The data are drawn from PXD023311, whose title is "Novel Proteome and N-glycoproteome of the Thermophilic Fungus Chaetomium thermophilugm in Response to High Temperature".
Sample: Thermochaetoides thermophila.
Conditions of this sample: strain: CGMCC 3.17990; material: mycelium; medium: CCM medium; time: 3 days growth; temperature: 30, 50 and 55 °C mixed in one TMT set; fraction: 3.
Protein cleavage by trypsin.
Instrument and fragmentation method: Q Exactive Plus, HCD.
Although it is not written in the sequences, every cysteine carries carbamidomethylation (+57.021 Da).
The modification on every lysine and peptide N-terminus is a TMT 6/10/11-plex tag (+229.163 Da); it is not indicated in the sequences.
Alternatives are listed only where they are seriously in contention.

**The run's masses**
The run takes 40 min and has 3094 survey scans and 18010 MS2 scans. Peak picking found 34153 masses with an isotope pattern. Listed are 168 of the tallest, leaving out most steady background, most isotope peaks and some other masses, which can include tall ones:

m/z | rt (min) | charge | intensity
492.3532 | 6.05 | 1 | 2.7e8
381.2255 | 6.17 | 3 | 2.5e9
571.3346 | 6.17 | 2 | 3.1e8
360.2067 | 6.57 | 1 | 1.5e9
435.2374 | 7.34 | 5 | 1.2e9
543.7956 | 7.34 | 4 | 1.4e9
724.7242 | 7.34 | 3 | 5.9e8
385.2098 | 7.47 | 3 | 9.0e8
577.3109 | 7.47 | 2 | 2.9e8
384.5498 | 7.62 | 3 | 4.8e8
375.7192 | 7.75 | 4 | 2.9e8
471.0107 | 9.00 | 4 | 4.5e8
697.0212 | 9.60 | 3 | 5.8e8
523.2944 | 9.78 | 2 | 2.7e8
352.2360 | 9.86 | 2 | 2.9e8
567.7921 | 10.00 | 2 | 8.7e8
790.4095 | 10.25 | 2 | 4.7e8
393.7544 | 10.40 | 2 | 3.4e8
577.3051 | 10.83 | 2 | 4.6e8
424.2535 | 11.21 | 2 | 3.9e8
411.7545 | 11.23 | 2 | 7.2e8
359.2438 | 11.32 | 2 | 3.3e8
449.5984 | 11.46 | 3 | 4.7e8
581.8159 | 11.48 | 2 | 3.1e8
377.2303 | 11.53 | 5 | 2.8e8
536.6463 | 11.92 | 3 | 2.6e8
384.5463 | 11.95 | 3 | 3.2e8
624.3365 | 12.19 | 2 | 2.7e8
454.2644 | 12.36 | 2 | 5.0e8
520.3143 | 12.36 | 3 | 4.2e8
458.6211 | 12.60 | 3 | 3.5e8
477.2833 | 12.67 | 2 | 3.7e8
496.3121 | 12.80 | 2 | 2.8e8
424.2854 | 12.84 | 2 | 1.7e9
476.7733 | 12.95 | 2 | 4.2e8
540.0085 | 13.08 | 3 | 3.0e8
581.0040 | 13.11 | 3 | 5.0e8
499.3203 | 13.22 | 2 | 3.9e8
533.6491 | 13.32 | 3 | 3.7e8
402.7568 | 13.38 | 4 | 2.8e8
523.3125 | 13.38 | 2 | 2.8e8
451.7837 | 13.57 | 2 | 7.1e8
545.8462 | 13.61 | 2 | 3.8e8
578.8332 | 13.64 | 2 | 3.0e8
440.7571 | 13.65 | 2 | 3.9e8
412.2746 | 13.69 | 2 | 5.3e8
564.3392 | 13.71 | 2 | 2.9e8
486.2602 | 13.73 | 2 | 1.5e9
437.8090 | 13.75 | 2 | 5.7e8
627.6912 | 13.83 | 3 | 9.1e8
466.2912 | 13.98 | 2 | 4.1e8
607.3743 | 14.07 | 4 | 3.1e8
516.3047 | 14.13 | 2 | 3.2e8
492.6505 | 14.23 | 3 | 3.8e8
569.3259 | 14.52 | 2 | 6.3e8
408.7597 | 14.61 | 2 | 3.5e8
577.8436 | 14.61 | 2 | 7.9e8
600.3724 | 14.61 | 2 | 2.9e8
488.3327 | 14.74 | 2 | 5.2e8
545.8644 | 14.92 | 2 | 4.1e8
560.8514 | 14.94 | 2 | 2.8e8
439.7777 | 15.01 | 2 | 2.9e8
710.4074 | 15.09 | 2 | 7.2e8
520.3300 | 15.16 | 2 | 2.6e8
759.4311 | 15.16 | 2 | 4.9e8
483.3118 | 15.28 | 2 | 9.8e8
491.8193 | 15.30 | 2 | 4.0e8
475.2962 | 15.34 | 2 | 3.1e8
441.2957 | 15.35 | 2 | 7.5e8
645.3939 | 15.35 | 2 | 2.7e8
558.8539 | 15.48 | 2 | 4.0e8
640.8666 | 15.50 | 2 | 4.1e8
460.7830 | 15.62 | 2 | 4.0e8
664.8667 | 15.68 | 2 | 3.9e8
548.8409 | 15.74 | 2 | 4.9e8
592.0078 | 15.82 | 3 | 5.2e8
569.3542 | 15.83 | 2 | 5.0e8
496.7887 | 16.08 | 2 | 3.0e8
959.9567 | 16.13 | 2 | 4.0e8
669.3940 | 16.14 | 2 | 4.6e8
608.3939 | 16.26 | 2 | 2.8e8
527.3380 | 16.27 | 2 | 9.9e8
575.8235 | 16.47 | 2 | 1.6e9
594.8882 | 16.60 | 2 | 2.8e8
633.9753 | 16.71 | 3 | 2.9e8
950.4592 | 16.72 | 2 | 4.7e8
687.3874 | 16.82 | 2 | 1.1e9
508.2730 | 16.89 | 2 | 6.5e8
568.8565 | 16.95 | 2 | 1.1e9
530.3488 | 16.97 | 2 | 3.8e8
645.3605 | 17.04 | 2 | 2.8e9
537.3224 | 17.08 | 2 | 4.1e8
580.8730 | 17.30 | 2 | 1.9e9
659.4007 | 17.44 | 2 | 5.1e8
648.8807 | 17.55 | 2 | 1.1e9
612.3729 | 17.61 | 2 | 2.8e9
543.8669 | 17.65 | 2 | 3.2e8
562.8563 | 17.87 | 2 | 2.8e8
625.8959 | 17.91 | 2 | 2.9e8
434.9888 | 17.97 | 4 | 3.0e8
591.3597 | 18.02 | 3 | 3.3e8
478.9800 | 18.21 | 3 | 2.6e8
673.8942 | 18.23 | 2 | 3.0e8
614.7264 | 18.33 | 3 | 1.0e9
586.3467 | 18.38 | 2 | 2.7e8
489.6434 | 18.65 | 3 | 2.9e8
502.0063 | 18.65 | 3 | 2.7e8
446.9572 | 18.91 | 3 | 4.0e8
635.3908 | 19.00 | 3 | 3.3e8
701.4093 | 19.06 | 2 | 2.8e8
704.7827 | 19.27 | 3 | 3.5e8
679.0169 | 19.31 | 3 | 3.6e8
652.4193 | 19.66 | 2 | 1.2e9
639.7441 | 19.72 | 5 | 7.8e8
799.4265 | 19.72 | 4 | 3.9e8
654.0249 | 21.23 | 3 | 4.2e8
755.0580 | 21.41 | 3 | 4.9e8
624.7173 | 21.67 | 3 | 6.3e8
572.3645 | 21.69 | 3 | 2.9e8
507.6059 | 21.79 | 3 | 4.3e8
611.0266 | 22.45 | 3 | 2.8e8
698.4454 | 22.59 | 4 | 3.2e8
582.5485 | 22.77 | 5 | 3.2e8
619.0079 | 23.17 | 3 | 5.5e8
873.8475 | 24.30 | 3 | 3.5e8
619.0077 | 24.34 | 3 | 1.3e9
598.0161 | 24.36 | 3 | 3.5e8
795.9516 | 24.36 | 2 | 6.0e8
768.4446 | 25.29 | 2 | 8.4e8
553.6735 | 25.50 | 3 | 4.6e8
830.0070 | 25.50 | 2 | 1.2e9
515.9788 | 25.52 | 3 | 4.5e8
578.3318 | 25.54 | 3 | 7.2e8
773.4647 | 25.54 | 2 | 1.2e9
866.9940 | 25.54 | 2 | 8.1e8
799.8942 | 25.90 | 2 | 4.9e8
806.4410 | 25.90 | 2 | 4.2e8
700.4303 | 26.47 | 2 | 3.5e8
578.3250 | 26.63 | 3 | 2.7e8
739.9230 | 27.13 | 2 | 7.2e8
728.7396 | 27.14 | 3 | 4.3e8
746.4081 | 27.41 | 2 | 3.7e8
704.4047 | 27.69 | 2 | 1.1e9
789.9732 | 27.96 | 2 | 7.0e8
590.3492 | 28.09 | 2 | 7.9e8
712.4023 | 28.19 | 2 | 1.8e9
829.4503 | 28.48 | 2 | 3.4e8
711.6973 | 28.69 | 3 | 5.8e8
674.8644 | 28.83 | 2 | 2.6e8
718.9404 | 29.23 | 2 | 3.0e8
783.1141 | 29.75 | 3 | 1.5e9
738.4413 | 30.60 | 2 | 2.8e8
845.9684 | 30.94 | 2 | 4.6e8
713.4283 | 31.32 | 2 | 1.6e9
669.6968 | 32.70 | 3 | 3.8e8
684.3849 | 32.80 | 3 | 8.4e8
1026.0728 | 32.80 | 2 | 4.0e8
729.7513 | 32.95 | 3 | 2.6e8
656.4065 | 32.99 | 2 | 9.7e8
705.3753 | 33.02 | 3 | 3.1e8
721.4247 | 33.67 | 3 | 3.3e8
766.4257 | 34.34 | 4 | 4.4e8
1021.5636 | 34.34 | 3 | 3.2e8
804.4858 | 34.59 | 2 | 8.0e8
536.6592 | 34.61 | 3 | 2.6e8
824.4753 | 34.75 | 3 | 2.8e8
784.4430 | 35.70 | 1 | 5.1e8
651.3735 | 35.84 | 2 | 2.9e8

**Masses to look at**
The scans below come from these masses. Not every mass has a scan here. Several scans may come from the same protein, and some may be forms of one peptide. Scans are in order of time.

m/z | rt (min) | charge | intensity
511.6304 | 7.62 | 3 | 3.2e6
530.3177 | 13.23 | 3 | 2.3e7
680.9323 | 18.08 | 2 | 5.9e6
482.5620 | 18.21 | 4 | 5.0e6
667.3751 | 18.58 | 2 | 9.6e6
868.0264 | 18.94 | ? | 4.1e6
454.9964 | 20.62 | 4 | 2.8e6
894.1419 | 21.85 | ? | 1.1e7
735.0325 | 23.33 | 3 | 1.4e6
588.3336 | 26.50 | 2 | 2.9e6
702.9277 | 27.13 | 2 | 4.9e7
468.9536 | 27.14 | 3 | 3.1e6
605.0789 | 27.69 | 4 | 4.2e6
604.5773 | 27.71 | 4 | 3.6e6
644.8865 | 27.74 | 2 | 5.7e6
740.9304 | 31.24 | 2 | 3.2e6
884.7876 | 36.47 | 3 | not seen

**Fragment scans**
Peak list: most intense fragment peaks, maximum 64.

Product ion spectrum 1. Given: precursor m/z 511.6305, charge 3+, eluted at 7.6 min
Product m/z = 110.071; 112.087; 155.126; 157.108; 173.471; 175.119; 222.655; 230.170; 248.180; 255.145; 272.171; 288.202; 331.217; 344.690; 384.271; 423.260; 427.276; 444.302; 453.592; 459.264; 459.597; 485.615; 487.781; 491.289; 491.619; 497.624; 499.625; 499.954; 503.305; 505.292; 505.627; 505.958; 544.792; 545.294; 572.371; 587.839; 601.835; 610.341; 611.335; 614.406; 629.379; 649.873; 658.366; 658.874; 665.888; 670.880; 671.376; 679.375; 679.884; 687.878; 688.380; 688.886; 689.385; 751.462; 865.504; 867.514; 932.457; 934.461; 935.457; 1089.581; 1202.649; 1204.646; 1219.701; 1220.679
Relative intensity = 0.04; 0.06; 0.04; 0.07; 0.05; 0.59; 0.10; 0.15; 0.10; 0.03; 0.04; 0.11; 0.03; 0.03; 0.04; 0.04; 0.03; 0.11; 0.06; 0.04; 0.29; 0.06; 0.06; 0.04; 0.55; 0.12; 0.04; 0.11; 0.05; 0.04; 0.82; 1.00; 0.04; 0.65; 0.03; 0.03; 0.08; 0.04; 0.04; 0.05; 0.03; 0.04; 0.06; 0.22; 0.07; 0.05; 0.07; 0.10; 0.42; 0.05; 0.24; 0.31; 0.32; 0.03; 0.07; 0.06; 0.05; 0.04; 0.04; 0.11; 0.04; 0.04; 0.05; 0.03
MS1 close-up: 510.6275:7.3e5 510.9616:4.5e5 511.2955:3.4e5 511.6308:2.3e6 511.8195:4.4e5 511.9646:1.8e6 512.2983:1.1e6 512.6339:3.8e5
Labelled peaks:
| m/z | ion |
|---|---|
| 505.96 | precursor-NH3³⁺ |
| 505.63 | precursor-H2O³⁺ |
| 545.29 | b5²⁺ |
| 175.12 | y1 |
| 679.88 | b7²⁺ |
| 230.17 | tag ion |
| 444.30 | y3 |
| 1089.58 | b5 |
| 222.66 | y3²⁺ |
| 601.84 | b6²⁺ |
| 671.38 | b7-NH3²⁺ |
| 157.11 | y1-H2O |
| 487.78 | b4²⁺ |
| 112.09 | Imm-R-NH3 |
| 670.88 | b7-H2O²⁺ |
| 423.26 | b3²⁺ |
| 331.22 | y2 |
| 587.84 | y7²⁺ |
| 427.28 | y3-NH3 |
| 344.69 | y5²⁺ |
ID: EKEEDLRR
Probability: 99%
Protein: mRNA-capping enzyme subunit alpha (CTHT_0023020, G0S4P1, Chaetomium thermophilum)

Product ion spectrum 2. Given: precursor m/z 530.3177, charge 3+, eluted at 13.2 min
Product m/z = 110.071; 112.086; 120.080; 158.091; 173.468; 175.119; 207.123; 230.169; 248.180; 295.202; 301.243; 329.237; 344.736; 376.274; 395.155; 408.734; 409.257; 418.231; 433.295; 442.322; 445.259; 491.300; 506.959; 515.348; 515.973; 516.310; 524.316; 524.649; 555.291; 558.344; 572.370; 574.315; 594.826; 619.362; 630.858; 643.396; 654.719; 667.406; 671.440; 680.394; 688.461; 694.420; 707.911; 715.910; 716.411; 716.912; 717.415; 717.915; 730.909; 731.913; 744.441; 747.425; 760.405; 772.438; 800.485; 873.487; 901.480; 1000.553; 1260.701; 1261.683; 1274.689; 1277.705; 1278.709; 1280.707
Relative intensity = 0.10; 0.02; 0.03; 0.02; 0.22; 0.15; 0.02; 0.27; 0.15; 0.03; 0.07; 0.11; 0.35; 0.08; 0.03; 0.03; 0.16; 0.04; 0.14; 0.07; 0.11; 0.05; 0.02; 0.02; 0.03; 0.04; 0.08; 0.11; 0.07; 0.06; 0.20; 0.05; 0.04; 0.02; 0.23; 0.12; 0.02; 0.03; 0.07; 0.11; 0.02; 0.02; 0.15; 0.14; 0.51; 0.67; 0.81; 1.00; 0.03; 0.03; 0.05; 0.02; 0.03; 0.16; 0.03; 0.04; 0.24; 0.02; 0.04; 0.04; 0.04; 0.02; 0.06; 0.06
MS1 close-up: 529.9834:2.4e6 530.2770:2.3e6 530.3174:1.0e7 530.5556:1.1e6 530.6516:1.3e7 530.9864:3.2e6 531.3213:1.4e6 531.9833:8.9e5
Labelled peaks:
| m/z | ion |
|---|---|
| 344.74 | y4²⁺ |
| 230.17 | tag ion |
| 901.48 | b6 |
| 630.86 | y9²⁺ |
| 572.37 | y3-NH3 |
| 772.44 | b5 |
| 409.26 | y5²⁺ |
| 175.12 | y1 |
| 707.91 | b9²⁺ |
| 643.40 | b4 |
| 329.24 | b1 |
| 524.65 | precursor-H2O³⁺ isotope |
| 524.32 | precursor-H2O³⁺ |
| 301.24 | a1 |
| 671.44 | y4-NH3 |
| 442.32 | b2 |
| 574.32 | y8²⁺ |
| 744.44 | a5 |
| 873.49 | a6 |
| 1260.70 | y9 |
| 295.20 | y3²⁺ |
| 800.49 | y5-NH3 |
| 112.09 | Imm-R-NH3 |
| 1000.55 | b7 |
| 158.09 | y1-NH3 |
| 515.35 | y2-NH3 |
| 688.46 | y4 |
ID: VLSNEEVGKR
Probability: 99%
Protein: propanoyl-CoA C-acyltransferase (CTHT_0001440, G0RZ23, Chaetomium thermophilum)

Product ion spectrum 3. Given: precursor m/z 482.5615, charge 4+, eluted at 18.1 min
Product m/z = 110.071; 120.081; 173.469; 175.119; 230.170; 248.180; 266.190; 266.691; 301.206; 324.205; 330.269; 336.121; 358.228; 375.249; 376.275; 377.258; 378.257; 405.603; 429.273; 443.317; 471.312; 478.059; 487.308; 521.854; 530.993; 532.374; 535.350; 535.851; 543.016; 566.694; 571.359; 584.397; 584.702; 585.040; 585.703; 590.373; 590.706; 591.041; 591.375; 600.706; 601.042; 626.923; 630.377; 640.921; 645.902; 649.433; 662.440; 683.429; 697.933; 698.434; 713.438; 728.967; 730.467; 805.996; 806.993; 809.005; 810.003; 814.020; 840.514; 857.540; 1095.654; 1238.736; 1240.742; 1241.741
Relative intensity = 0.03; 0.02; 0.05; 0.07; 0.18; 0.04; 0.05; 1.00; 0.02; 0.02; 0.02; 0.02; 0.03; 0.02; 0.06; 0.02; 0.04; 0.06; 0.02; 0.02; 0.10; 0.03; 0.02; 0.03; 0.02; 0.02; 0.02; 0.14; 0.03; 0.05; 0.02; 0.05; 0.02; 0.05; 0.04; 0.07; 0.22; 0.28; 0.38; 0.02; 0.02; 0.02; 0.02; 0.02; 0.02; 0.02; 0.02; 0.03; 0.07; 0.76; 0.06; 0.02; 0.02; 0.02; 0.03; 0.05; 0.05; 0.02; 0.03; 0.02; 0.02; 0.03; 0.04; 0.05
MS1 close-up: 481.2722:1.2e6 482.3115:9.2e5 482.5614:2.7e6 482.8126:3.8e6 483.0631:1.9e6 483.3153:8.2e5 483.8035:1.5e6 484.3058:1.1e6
Labelled peaks:
| m/z | ion |
|---|---|
| 266.69 | y2²⁺ |
| 698.43 | b9²⁺ |
| 230.17 | tag ion |
| 535.85 | b6²⁺ |
| 471.31 | b3 |
| 175.12 | y1 |
| 713.44 | b5 |
| 405.60 | y6³⁺ |
| 584.40 | b4 |
| 585.04 | b10³⁺ |
| 683.43 | KPLD internal |
| 358.23 | b2 |
| 840.51 | y5-NH3 |
| 478.06 | precursor-H2O⁴⁺ |
| 543.02 | y10³⁺ |
| 640.92 | b8²⁺ |
| 429.27 | y5²⁺ |
| 301.21 | b1 |
| 487.31 | EK internal |
| 630.38 | y3-NH3 |
| 857.54 | y5 |
| 324.21 | y3²⁺ |
| 443.32 | a3 |
| 532.37 | y2 |
| 728.97 | y8²⁺ |
| 814.02 | y10²⁺ |
ID: AGLLEKPLDKR
Probability: 99%
Protein: mRNA-capping enzyme subunit alpha (CTHT_0023020, G0S4P1, Chaetomium thermophilum)

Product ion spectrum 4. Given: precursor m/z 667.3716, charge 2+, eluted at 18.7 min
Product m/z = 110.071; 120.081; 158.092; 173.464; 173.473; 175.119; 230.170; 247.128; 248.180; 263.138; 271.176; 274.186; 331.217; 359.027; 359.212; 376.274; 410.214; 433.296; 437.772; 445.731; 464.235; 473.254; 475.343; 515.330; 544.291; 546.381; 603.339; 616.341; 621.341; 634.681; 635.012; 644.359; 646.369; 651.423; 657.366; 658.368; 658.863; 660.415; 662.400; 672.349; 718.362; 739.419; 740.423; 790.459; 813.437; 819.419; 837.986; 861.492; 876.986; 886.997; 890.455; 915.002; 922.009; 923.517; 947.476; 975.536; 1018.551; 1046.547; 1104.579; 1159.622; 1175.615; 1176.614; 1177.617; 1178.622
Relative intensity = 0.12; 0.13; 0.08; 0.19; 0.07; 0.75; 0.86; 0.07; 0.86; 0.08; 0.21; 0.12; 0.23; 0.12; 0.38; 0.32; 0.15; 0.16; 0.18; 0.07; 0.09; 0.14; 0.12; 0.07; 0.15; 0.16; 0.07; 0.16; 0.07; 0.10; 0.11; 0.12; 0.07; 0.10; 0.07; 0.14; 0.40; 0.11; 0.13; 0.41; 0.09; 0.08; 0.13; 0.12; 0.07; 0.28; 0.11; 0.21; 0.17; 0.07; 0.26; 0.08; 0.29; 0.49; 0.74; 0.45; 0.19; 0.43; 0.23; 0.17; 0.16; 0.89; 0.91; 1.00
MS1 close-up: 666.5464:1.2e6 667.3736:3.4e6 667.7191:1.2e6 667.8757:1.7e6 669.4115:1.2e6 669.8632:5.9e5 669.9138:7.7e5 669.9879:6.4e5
Labelled peaks:
| m/z | ion |
|---|---|
| 230.17 | tag ion |
| 175.12 | y1 |
| 947.48 | b7 |
| 975.54 | y9 |
| 1046.55 | b8 |
| 672.35 | b4 |
| 658.86 | precursor-NH3²⁺ |
| 359.21 | b1 |
| 819.42 | b5 |
| 890.46 | b6 |
| 331.22 | a1 |
| 271.18 | y2-NH3 |
| 861.49 | y8 |
| 1018.55 | a8 |
| 1159.62 | b9 |
| 544.29 | b3 |
| 473.25 | b2 |
| 658.37 | precursor-H2O²⁺ |
| 120.08 | Imm-F |
| 662.40 | y6 |
| 644.36 | a4 |
| 790.46 | y7 |
| 158.09 | y1-NH3 |
| 515.33 | y5 |
ID: ENAQFAGVIR
Probability: 99%
Protein: mRNA-capping enzyme subunit alpha (CTHT_0023020, G0S4P1, Chaetomium thermophilum)

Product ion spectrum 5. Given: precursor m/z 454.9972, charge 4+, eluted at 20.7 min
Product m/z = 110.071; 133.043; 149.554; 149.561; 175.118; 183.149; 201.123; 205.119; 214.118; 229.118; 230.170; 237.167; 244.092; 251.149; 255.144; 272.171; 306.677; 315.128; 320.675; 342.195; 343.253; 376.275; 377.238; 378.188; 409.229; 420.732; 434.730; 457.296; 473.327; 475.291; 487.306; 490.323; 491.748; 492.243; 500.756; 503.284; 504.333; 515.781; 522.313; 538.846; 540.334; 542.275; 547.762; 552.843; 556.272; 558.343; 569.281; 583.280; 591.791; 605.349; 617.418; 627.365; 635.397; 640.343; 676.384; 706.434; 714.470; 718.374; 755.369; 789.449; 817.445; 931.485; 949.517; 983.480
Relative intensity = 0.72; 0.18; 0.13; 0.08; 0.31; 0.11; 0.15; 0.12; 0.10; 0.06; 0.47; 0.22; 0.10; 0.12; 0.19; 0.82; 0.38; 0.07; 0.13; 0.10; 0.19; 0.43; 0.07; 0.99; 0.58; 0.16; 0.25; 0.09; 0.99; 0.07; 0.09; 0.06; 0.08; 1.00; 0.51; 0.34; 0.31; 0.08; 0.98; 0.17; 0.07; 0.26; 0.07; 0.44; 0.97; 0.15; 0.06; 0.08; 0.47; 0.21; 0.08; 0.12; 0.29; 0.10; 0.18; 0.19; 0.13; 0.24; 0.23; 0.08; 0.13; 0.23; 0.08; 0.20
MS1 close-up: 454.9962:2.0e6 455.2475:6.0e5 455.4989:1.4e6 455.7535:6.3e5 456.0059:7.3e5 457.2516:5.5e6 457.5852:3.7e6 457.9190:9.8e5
Labelled peaks:
| m/z | ion |
|---|---|
| 492.24 | b6²⁺ |
| 378.19 | b4²⁺ |
| 522.31 | y4 |
| 556.27 | b7²⁺ |
| 272.17 | y2 |
| 110.07 | Imm-H |
| 409.23 | y3 |
| 591.79 | b8²⁺ |
| 230.17 | tag ion |
| 503.28 | b2 |
| 175.12 | y1 |
| 635.40 | y5 |
| 434.73 | b5²⁺ |
| 755.37 | b4 |
| 983.48 | b6 |
| 706.43 | y6 |
| 255.14 | y2-NH3 |
| 343.25 | b1 |
| 133.04 | Imm-C(cam) |
| 201.12 | DI-CO internal |
| 320.68 | b3²⁺ |
| 205.12 | y3²⁺ |
| 251.15 | LH internal |
| 640.34 | b3 |
| 244.09 | DQ internal |
| 949.52 | y8 |
| 583.28 | b8-NH3²⁺ |
| 475.29 | a2 |
| 315.13 | DQA internal |
| 547.76 | b7-NH3²⁺ |
| 229.12 | DI internal |
ID: LCHDIDQAILHPR
Probability: 99%
Protein: ZW10 C-terminal helical domain-containing protein (CTHT_0066190, G0SGF9, Chaetomium thermophilum)

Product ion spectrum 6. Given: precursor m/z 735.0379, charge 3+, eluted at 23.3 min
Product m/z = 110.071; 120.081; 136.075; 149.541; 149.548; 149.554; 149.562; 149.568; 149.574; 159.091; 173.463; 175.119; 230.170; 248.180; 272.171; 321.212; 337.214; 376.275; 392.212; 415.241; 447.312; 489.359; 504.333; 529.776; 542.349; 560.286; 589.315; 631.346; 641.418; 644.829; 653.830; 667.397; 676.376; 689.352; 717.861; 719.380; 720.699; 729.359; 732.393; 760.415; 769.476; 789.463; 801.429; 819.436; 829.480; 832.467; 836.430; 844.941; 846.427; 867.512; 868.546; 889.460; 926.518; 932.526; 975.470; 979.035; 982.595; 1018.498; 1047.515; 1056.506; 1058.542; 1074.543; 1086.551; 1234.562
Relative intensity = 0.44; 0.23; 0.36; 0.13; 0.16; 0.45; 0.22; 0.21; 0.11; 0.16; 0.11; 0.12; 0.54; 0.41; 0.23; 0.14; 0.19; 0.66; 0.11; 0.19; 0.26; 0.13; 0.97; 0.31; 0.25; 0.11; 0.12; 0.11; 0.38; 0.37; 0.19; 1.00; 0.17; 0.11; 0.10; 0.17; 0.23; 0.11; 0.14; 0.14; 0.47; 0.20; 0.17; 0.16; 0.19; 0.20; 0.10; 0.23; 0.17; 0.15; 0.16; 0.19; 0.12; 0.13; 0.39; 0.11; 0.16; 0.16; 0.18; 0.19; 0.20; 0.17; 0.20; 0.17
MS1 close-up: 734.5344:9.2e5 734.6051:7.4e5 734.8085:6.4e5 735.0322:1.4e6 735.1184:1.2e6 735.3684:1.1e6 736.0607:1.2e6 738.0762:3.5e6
Labelled peaks:
| m/z | ion |
|---|---|
| 230.17 | tag ion |
| 110.07 | Imm-H |
| 272.17 | y2 |
| 1056.51 | y9 |
| 1047.52 | b8 |
| 175.12 | y1 |
| 560.29 | b3 |
| 729.36 | b5-NH3 |
ID: SENVSTAEVSQMMGLHPR with an M+1 precursor
Probability: 25%
Also possible: another sequence or form [75%]
Protein: Putative very-long-chain protein (CTHT_0040520, G0SA02, Chaetomium thermophilum), if the peptide is right

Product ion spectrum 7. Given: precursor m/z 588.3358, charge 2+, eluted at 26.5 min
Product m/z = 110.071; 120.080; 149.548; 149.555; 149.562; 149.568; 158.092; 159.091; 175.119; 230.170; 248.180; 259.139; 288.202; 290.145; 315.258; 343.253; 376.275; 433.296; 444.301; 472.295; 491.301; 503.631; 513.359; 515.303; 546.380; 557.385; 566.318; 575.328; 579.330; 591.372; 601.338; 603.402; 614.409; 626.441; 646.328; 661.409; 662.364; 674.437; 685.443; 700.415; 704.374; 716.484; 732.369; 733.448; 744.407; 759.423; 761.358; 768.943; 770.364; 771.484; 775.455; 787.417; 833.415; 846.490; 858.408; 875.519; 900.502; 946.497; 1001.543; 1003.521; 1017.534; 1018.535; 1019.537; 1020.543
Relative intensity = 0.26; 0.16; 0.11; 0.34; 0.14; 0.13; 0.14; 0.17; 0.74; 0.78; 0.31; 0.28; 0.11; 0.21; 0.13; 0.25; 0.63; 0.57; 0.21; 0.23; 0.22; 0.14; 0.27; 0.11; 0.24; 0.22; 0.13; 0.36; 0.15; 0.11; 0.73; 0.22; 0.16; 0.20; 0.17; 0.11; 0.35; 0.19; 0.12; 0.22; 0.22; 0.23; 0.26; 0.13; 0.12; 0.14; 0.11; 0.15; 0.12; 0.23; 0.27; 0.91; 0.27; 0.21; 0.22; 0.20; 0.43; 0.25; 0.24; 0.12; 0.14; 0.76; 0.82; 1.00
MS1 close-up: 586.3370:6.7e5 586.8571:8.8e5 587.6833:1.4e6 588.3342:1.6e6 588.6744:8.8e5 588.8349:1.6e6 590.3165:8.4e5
Labelled peaks:
| m/z | ion |
|---|---|
| 787.42 | b4 |
| 230.17 | tag ion |
| 175.12 | y1 |
| 601.34 | b3 |
| 900.50 | b5 |
| 575.33 | y4 |
| 259.14 | y2-NH3 |
| 833.42 | y6 |
| 343.25 | b1 |
| 1001.54 | b6 |
| 472.30 | b2 |
| 704.37 | y5 |
| 444.30 | a2 |
| 159.09 | Imm-W |
| 579.33 | precursor-H2O²⁺ |
| 759.42 | a4 |
| 158.09 | y1-NH3 |
| 315.26 | a1 |
ID: LEEWITR
Probability: 99%
Protein: E3 ubiquitin-protein ligase listerin (CTHT_0037220, G0S7W4, Chaetomium thermophilum)

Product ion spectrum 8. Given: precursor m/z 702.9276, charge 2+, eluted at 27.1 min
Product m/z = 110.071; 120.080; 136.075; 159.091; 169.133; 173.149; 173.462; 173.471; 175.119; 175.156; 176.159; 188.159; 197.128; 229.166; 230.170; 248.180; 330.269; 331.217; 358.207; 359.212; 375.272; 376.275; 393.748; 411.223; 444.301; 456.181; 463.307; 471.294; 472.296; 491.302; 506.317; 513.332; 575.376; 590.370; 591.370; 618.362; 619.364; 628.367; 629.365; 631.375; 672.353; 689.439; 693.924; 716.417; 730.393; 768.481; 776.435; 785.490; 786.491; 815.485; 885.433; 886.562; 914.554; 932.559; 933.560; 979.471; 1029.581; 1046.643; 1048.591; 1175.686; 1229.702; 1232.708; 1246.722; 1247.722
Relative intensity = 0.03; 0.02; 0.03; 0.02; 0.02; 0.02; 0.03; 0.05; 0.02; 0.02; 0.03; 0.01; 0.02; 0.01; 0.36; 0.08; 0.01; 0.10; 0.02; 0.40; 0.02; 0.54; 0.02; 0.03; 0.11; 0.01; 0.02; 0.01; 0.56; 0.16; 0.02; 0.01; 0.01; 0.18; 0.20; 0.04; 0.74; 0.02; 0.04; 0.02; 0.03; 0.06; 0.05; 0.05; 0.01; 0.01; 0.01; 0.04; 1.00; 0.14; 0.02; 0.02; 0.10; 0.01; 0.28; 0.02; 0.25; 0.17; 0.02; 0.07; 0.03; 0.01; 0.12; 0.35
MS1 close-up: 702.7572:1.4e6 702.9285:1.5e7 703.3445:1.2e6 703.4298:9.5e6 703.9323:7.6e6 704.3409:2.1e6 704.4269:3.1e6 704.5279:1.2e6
Labelled peaks:
| m/z | ion |
|---|---|
| 786.49 | y5 |
| 619.36 | b3 |
| 472.30 | b2 |
| 376.28 | y1 |
| 359.21 | b1 |
| 230.17 | tag ion |
| 933.56 | y6 |
| 1029.58 | b7 |
| 591.37 | a3 |
| 590.37 | y3 |
| 1046.64 | y7 |
| 491.30 | y2 |
| 815.49 | b5 |
| 444.30 | a2 |
| 331.22 | a1 |
| 914.55 | b6 |
| 689.44 | y4 |
| 716.42 | b4 |
| 693.92 | precursor-H2O²⁺ |
| 411.22 | PVVD internal |
| 197.13 | PV internal |
| 120.08 | Imm-F |
| 886.56 | a6 |
| 393.75 | y5²⁺ |
| 169.13 | PV-CO internal |
| 768.48 | y5-H2O |
ID: ELFPVVDK
Probability: 99%
Protein: Putative very-long-chain protein (CTHT_0040520, G0SA02, Chaetomium thermophilum)

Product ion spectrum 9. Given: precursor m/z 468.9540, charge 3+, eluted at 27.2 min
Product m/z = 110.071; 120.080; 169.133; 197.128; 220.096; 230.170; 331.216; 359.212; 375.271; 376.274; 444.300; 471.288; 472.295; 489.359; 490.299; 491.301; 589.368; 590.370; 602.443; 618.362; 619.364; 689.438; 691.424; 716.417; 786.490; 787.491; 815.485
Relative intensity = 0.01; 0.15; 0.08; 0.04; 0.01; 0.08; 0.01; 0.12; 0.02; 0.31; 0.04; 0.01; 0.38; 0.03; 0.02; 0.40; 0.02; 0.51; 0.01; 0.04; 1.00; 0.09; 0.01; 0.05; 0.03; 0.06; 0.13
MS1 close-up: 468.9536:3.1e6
Same neutral mass as scan 8, in a different charge state and at about the same time. The peaks in common include scan 8's b3, b4, b5, y1, y2, y3, y4 and y5.
Labelled peaks:
| m/z | ion |
|---|---|
| 619.36 | b3 |
| 590.37 | y3 |
| 491.30 | y2 |
| 472.30 | b2 |
| 376.27 | y1 |
| 120.08 | Imm-F |
| 815.49 | b5 |
| 359.21 | b1 |
| 689.44 | y4 |
| 169.13 | PV-CO internal |
| 230.17 | tag ion |
| 787.49 | a5 |
| 716.42 | b4 |
| 444.30 | a2 |
| 197.13 | PV internal |
| 786.49 | y5 |
| 331.22 | a1 |
ID: ELFPVVDK
Probability: 99%
Protein: Putative very-long-chain protein (CTHT_0040520, G0SA02, Chaetomium thermophilum)

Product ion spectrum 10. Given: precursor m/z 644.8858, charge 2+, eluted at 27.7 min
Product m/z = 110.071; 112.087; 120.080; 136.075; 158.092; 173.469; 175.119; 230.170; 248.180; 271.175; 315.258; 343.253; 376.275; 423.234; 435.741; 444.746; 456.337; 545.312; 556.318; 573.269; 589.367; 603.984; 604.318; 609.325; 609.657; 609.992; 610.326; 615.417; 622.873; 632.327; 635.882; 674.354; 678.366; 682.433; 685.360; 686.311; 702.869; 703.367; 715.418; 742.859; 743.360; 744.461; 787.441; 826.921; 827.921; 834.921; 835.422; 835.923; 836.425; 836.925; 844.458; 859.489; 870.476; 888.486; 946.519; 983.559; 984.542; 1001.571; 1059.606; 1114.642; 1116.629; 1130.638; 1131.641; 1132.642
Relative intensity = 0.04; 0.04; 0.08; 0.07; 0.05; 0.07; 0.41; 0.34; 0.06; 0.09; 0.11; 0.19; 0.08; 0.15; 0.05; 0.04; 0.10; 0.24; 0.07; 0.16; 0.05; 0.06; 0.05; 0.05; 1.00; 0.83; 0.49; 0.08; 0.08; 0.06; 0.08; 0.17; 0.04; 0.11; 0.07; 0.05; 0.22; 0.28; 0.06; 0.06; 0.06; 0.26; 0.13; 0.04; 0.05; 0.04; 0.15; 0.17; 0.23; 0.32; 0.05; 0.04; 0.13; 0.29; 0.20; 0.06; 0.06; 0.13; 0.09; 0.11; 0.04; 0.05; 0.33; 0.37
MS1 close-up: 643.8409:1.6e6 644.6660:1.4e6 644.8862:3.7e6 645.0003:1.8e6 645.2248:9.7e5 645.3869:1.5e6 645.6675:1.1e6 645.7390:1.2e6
Labelled peaks:
| m/z | ion |
|---|---|
| 175.12 | y1 |
| 230.17 | tag ion |
| 888.49 | b6 |
| 744.46 | y6 |
| 545.31 | b3 |
| 946.52 | y8 |
| 343.25 | b1 |
| 674.35 | b4 |
| 1001.57 | b7 |
| 870.48 | b6-H2O |
| 787.44 | b5 |
| 315.26 | a1 |
| 271.18 | y2-NH3 |
| 615.42 | y5 |
| 635.88 | precursor-H2O²⁺ |
| 983.56 | b7-H2O |
| 158.09 | y1-NH3 |
| 859.49 | y7 |
| 112.09 | Imm-R-NH3 |
ID: LSDELTILR
Probability: 99%
Protein: Protein CASP (CTHT_0067910, G0SGX5, Chaetomium thermophilum)

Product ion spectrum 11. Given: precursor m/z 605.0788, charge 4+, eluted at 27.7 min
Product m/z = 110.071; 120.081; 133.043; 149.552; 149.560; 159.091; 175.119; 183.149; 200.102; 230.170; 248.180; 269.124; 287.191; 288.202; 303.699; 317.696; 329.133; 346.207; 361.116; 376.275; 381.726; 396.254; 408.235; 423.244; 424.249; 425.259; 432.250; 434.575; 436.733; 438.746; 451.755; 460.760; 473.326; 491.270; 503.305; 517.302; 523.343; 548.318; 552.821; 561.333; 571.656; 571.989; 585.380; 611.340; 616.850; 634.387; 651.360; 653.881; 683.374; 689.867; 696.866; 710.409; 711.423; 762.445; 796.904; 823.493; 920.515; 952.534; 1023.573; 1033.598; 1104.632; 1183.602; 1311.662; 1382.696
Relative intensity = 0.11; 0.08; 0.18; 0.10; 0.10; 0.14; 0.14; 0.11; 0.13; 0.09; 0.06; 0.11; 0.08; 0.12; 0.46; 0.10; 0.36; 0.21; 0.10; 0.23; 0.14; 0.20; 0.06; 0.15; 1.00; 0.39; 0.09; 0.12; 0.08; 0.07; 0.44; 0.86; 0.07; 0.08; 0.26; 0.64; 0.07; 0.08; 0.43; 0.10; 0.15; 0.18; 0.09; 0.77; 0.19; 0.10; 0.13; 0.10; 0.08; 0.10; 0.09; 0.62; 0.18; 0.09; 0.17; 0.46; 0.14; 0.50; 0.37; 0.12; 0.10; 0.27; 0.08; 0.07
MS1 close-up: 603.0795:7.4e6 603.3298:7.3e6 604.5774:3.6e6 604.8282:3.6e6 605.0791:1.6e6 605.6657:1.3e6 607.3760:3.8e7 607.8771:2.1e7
Labelled peaks:
| m/z | ion |
|---|---|
| 424.25 | b2 |
| 460.76 | b8²⁺ |
| 611.34 | y4 |
| 517.30 | b9²⁺ |
| 710.41 | y5 |
| 952.53 | y7 |
| 823.49 | y6 |
| 451.76 | b8-H2O²⁺ |
| 552.82 | b10²⁺ |
| 425.26 | y3 |
| 1023.57 | y8 |
| 1183.60 | y9 |
| 346.21 | b5²⁺ |
| 396.25 | a2 |
| 616.85 | b11²⁺ |
| 133.04 | Imm-C(cam) |
| 796.90 | b14²⁺ |
| 423.24 | b7-H2O²⁺ |
| 381.73 | b6²⁺ |
| 920.52 | b8 |
| 175.12 | y1 |
| 159.09 | Imm-W |
| 200.10 | AQ internal |
| 1033.60 | b9 |
| 288.20 | y2 |
| 110.07 | Imm-H |
| 634.39 | b4 |
| 317.70 | b4²⁺ |
| 361.12 | CAE internal |
| 1104.63 | b10 |
| 230.17 | tag ion |
| 432.25 | b7²⁺ |
| 696.87 | b12²⁺ |
| 762.45 | b6 |
| 1311.66 | y10 |
| 287.19 | b1 |
| 1382.70 | y11 |
| 408.24 | y3-NH3 |
ID: GHPLGATGIAQCAELVWHLR with an M+2 precursor
Probability: 99%
Protein: propanoyl-CoA C-acyltransferase (CTHT_0001440, G0RZ23, Chaetomium thermophilum)

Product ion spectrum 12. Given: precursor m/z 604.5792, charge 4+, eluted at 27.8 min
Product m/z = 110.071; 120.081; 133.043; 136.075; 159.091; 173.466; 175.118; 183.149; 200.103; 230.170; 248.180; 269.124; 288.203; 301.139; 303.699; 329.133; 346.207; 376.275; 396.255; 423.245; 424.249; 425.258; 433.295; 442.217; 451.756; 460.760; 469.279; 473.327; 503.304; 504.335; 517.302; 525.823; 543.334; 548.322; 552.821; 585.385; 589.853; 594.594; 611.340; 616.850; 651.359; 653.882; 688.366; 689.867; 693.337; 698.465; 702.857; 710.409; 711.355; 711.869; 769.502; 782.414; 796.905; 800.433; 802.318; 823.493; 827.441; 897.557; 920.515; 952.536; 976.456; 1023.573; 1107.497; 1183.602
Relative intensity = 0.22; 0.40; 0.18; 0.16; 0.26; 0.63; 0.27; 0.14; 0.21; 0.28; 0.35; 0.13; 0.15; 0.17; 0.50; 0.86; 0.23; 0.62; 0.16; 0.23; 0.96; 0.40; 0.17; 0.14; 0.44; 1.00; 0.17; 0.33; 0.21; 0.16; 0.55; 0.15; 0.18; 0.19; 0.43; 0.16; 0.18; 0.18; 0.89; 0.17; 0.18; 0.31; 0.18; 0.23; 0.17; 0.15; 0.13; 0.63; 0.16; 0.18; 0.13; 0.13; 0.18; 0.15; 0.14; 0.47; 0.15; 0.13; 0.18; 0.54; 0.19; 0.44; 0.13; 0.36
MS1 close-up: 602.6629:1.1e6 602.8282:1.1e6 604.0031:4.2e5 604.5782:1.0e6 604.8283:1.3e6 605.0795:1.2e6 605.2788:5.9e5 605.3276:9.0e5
Labelled peaks:
| m/z | ion |
|---|---|
| 460.76 | b8²⁺ |
| 424.25 | b2 |
| 611.34 | y4 |
| 710.41 | y5 |
| 517.30 | b9²⁺ |
| 952.54 | y7 |
| 823.49 | y6 |
| 1023.57 | y8 |
| 451.76 | b8-H2O²⁺ |
| 552.82 | b10²⁺ |
| 425.26 | y3 |
| 1183.60 | y9 |
| 230.17 | tag ion |
| 175.12 | y1 |
| 159.09 | Imm-W |
| 423.25 | b7-H2O²⁺ |
| 346.21 | b5²⁺ |
| 110.07 | Imm-H |
| 200.10 | AQ internal |
| 133.04 | Imm-C(cam) |
| 796.91 | b14²⁺ |
| 920.52 | b8 |
| 616.85 | b11²⁺ |
| 396.26 | a2 |
| 288.20 | y2 |
ID: GHPLGATGIAQCAELVWHLR
Probability: 99%
Protein: propanoyl-CoA C-acyltransferase (CTHT_0001440, G0RZ23, Chaetomium thermophilum)

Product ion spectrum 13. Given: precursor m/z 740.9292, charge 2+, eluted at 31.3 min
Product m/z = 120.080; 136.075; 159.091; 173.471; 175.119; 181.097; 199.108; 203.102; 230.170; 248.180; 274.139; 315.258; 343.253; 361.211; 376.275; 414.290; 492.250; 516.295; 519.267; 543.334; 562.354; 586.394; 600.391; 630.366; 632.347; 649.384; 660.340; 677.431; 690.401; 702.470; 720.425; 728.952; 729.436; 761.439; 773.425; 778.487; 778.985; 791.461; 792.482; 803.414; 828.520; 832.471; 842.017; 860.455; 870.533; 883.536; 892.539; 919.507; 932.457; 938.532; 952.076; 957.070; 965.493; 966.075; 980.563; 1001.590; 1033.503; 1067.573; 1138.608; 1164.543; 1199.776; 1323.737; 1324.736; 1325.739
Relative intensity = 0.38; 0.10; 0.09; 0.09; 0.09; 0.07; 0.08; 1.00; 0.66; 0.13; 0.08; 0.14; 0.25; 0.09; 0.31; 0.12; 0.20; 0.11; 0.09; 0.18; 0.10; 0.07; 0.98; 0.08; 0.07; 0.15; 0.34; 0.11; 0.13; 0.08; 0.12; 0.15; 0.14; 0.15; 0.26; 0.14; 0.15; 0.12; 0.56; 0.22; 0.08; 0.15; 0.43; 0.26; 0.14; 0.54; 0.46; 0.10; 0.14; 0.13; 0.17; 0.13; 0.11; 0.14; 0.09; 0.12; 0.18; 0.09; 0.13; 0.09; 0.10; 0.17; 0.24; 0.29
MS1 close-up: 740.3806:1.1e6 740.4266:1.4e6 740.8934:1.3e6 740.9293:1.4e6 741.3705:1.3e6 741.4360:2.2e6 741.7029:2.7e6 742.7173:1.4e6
Labelled peaks:
| m/z | ion |
|---|---|
| 230.17 | tag ion |
| 120.08 | Imm-F |
| 376.28 | y1 |
| 343.25 | b1 |
| 543.33 | b3 |
| 761.44 | b5 |
| 832.47 | b6 |
| 649.38 | y3 |
| 315.26 | a1 |
| 938.53 | y6 |
| 690.40 | b4 |
| 1138.61 | y8 |
| 720.43 | y4 |
| 414.29 | b2 |
| 791.46 | y5 |
| 562.35 | y2 |
| 919.51 | b7 |
| 159.09 | Imm-W |
| 1067.57 | y7 |
ID: LAEFAASWK
Probability: 99%
Protein: ZW10 C-terminal helical domain-containing protein (CTHT_0066190, G0SGF9, Chaetomium thermophilum)

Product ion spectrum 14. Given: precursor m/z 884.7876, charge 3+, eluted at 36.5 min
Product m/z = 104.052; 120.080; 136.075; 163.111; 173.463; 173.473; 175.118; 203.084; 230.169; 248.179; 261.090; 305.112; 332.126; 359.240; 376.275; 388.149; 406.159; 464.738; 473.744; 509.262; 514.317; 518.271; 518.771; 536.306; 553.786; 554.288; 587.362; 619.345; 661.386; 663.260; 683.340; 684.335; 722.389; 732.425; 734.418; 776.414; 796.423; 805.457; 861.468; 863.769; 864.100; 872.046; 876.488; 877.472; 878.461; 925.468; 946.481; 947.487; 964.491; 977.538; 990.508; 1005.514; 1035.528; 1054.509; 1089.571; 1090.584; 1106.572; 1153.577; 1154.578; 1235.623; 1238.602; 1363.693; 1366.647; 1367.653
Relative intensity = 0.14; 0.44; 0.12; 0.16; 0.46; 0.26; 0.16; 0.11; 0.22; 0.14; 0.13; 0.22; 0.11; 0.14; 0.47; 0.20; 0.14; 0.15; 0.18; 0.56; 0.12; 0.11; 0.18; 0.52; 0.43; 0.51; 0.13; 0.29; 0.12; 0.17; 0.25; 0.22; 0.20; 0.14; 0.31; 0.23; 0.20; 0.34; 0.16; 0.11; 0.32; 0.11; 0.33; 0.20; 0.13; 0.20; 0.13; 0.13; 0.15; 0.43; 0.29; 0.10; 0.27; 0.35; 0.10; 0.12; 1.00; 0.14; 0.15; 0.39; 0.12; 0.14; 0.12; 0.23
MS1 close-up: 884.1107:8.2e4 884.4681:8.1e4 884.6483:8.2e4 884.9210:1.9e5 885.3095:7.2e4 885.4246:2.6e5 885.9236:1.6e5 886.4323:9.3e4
Labelled peaks: no ion series assigned
ID: none found

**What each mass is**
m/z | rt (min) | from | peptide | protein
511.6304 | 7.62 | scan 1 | EKEEDLRR | mRNA-capping enzyme subunit alpha (G0S4P1)
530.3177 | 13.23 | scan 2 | VLSNEEVGKR | propanoyl-CoA C-acyltransferase (G0RZ23)
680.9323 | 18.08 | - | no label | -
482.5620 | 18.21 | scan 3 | AGLLEKPLDKR | mRNA-capping enzyme subunit alpha (G0S4P1)
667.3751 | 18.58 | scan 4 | ENAQFAGVIR | mRNA-capping enzyme subunit alpha (G0S4P1)
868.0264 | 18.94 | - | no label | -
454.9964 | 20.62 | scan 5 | LCHDIDQAILHPR | ZW10 C-terminal helical domain-containing protein (G0SGF9)
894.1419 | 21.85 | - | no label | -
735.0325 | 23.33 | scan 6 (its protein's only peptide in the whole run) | SENVSTAEVSQMMGLHPR with an M+1 precursor (only a guess) | Putative very-long-chain protein (G0SA02), if the peptide is right (rests on one peptide)
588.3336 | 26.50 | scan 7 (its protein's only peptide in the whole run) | LEEWITR | E3 ubiquitin-protein ligase listerin (G0S7W4) (rests on one peptide)
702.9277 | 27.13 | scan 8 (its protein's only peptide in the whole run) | ELFPVVDK | Putative very-long-chain protein (G0SA02) (rests on one peptide)
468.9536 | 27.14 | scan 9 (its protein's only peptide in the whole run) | ELFPVVDK | Putative very-long-chain protein (G0SA02) (rests on one peptide)
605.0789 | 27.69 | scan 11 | GHPLGATGIAQCAELVWHLR with an M+2 precursor | propanoyl-CoA C-acyltransferase (G0RZ23)
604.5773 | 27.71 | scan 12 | GHPLGATGIAQCAELVWHLR | propanoyl-CoA C-acyltransferase (G0RZ23)
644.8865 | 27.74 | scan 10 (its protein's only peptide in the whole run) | LSDELTILR | Protein CASP (G0SGX5) (rests on one peptide)
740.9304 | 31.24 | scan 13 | LAEFAASWK | ZW10 C-terminal helical domain-containing protein (G0SGF9)
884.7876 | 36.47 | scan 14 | no label | -

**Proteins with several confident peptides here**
- Scans 1, 3 and 4: 3 peptides of mRNA-capping enzyme subunit alpha (CTHT_0023020, G0S4P1, Chaetomium thermophilum). These scans cover residues 379-388, 578-585 and 795-805 of its 1043 residues.
- Scans 2, 11 and 12: 2 peptides of propanoyl-CoA C-acyltransferase (CTHT_0001440, G0RZ23, Chaetomium thermophilum). These scans cover residues 346-365 and 407-416 of its 462 residues.
- Scans 5 and 13: 2 peptides of ZW10 C-terminal helical domain-containing protein (CTHT_0066190, G0SGF9, Chaetomium thermophilum). These scans cover residues 246-258 and 619-627 of its 861 residues.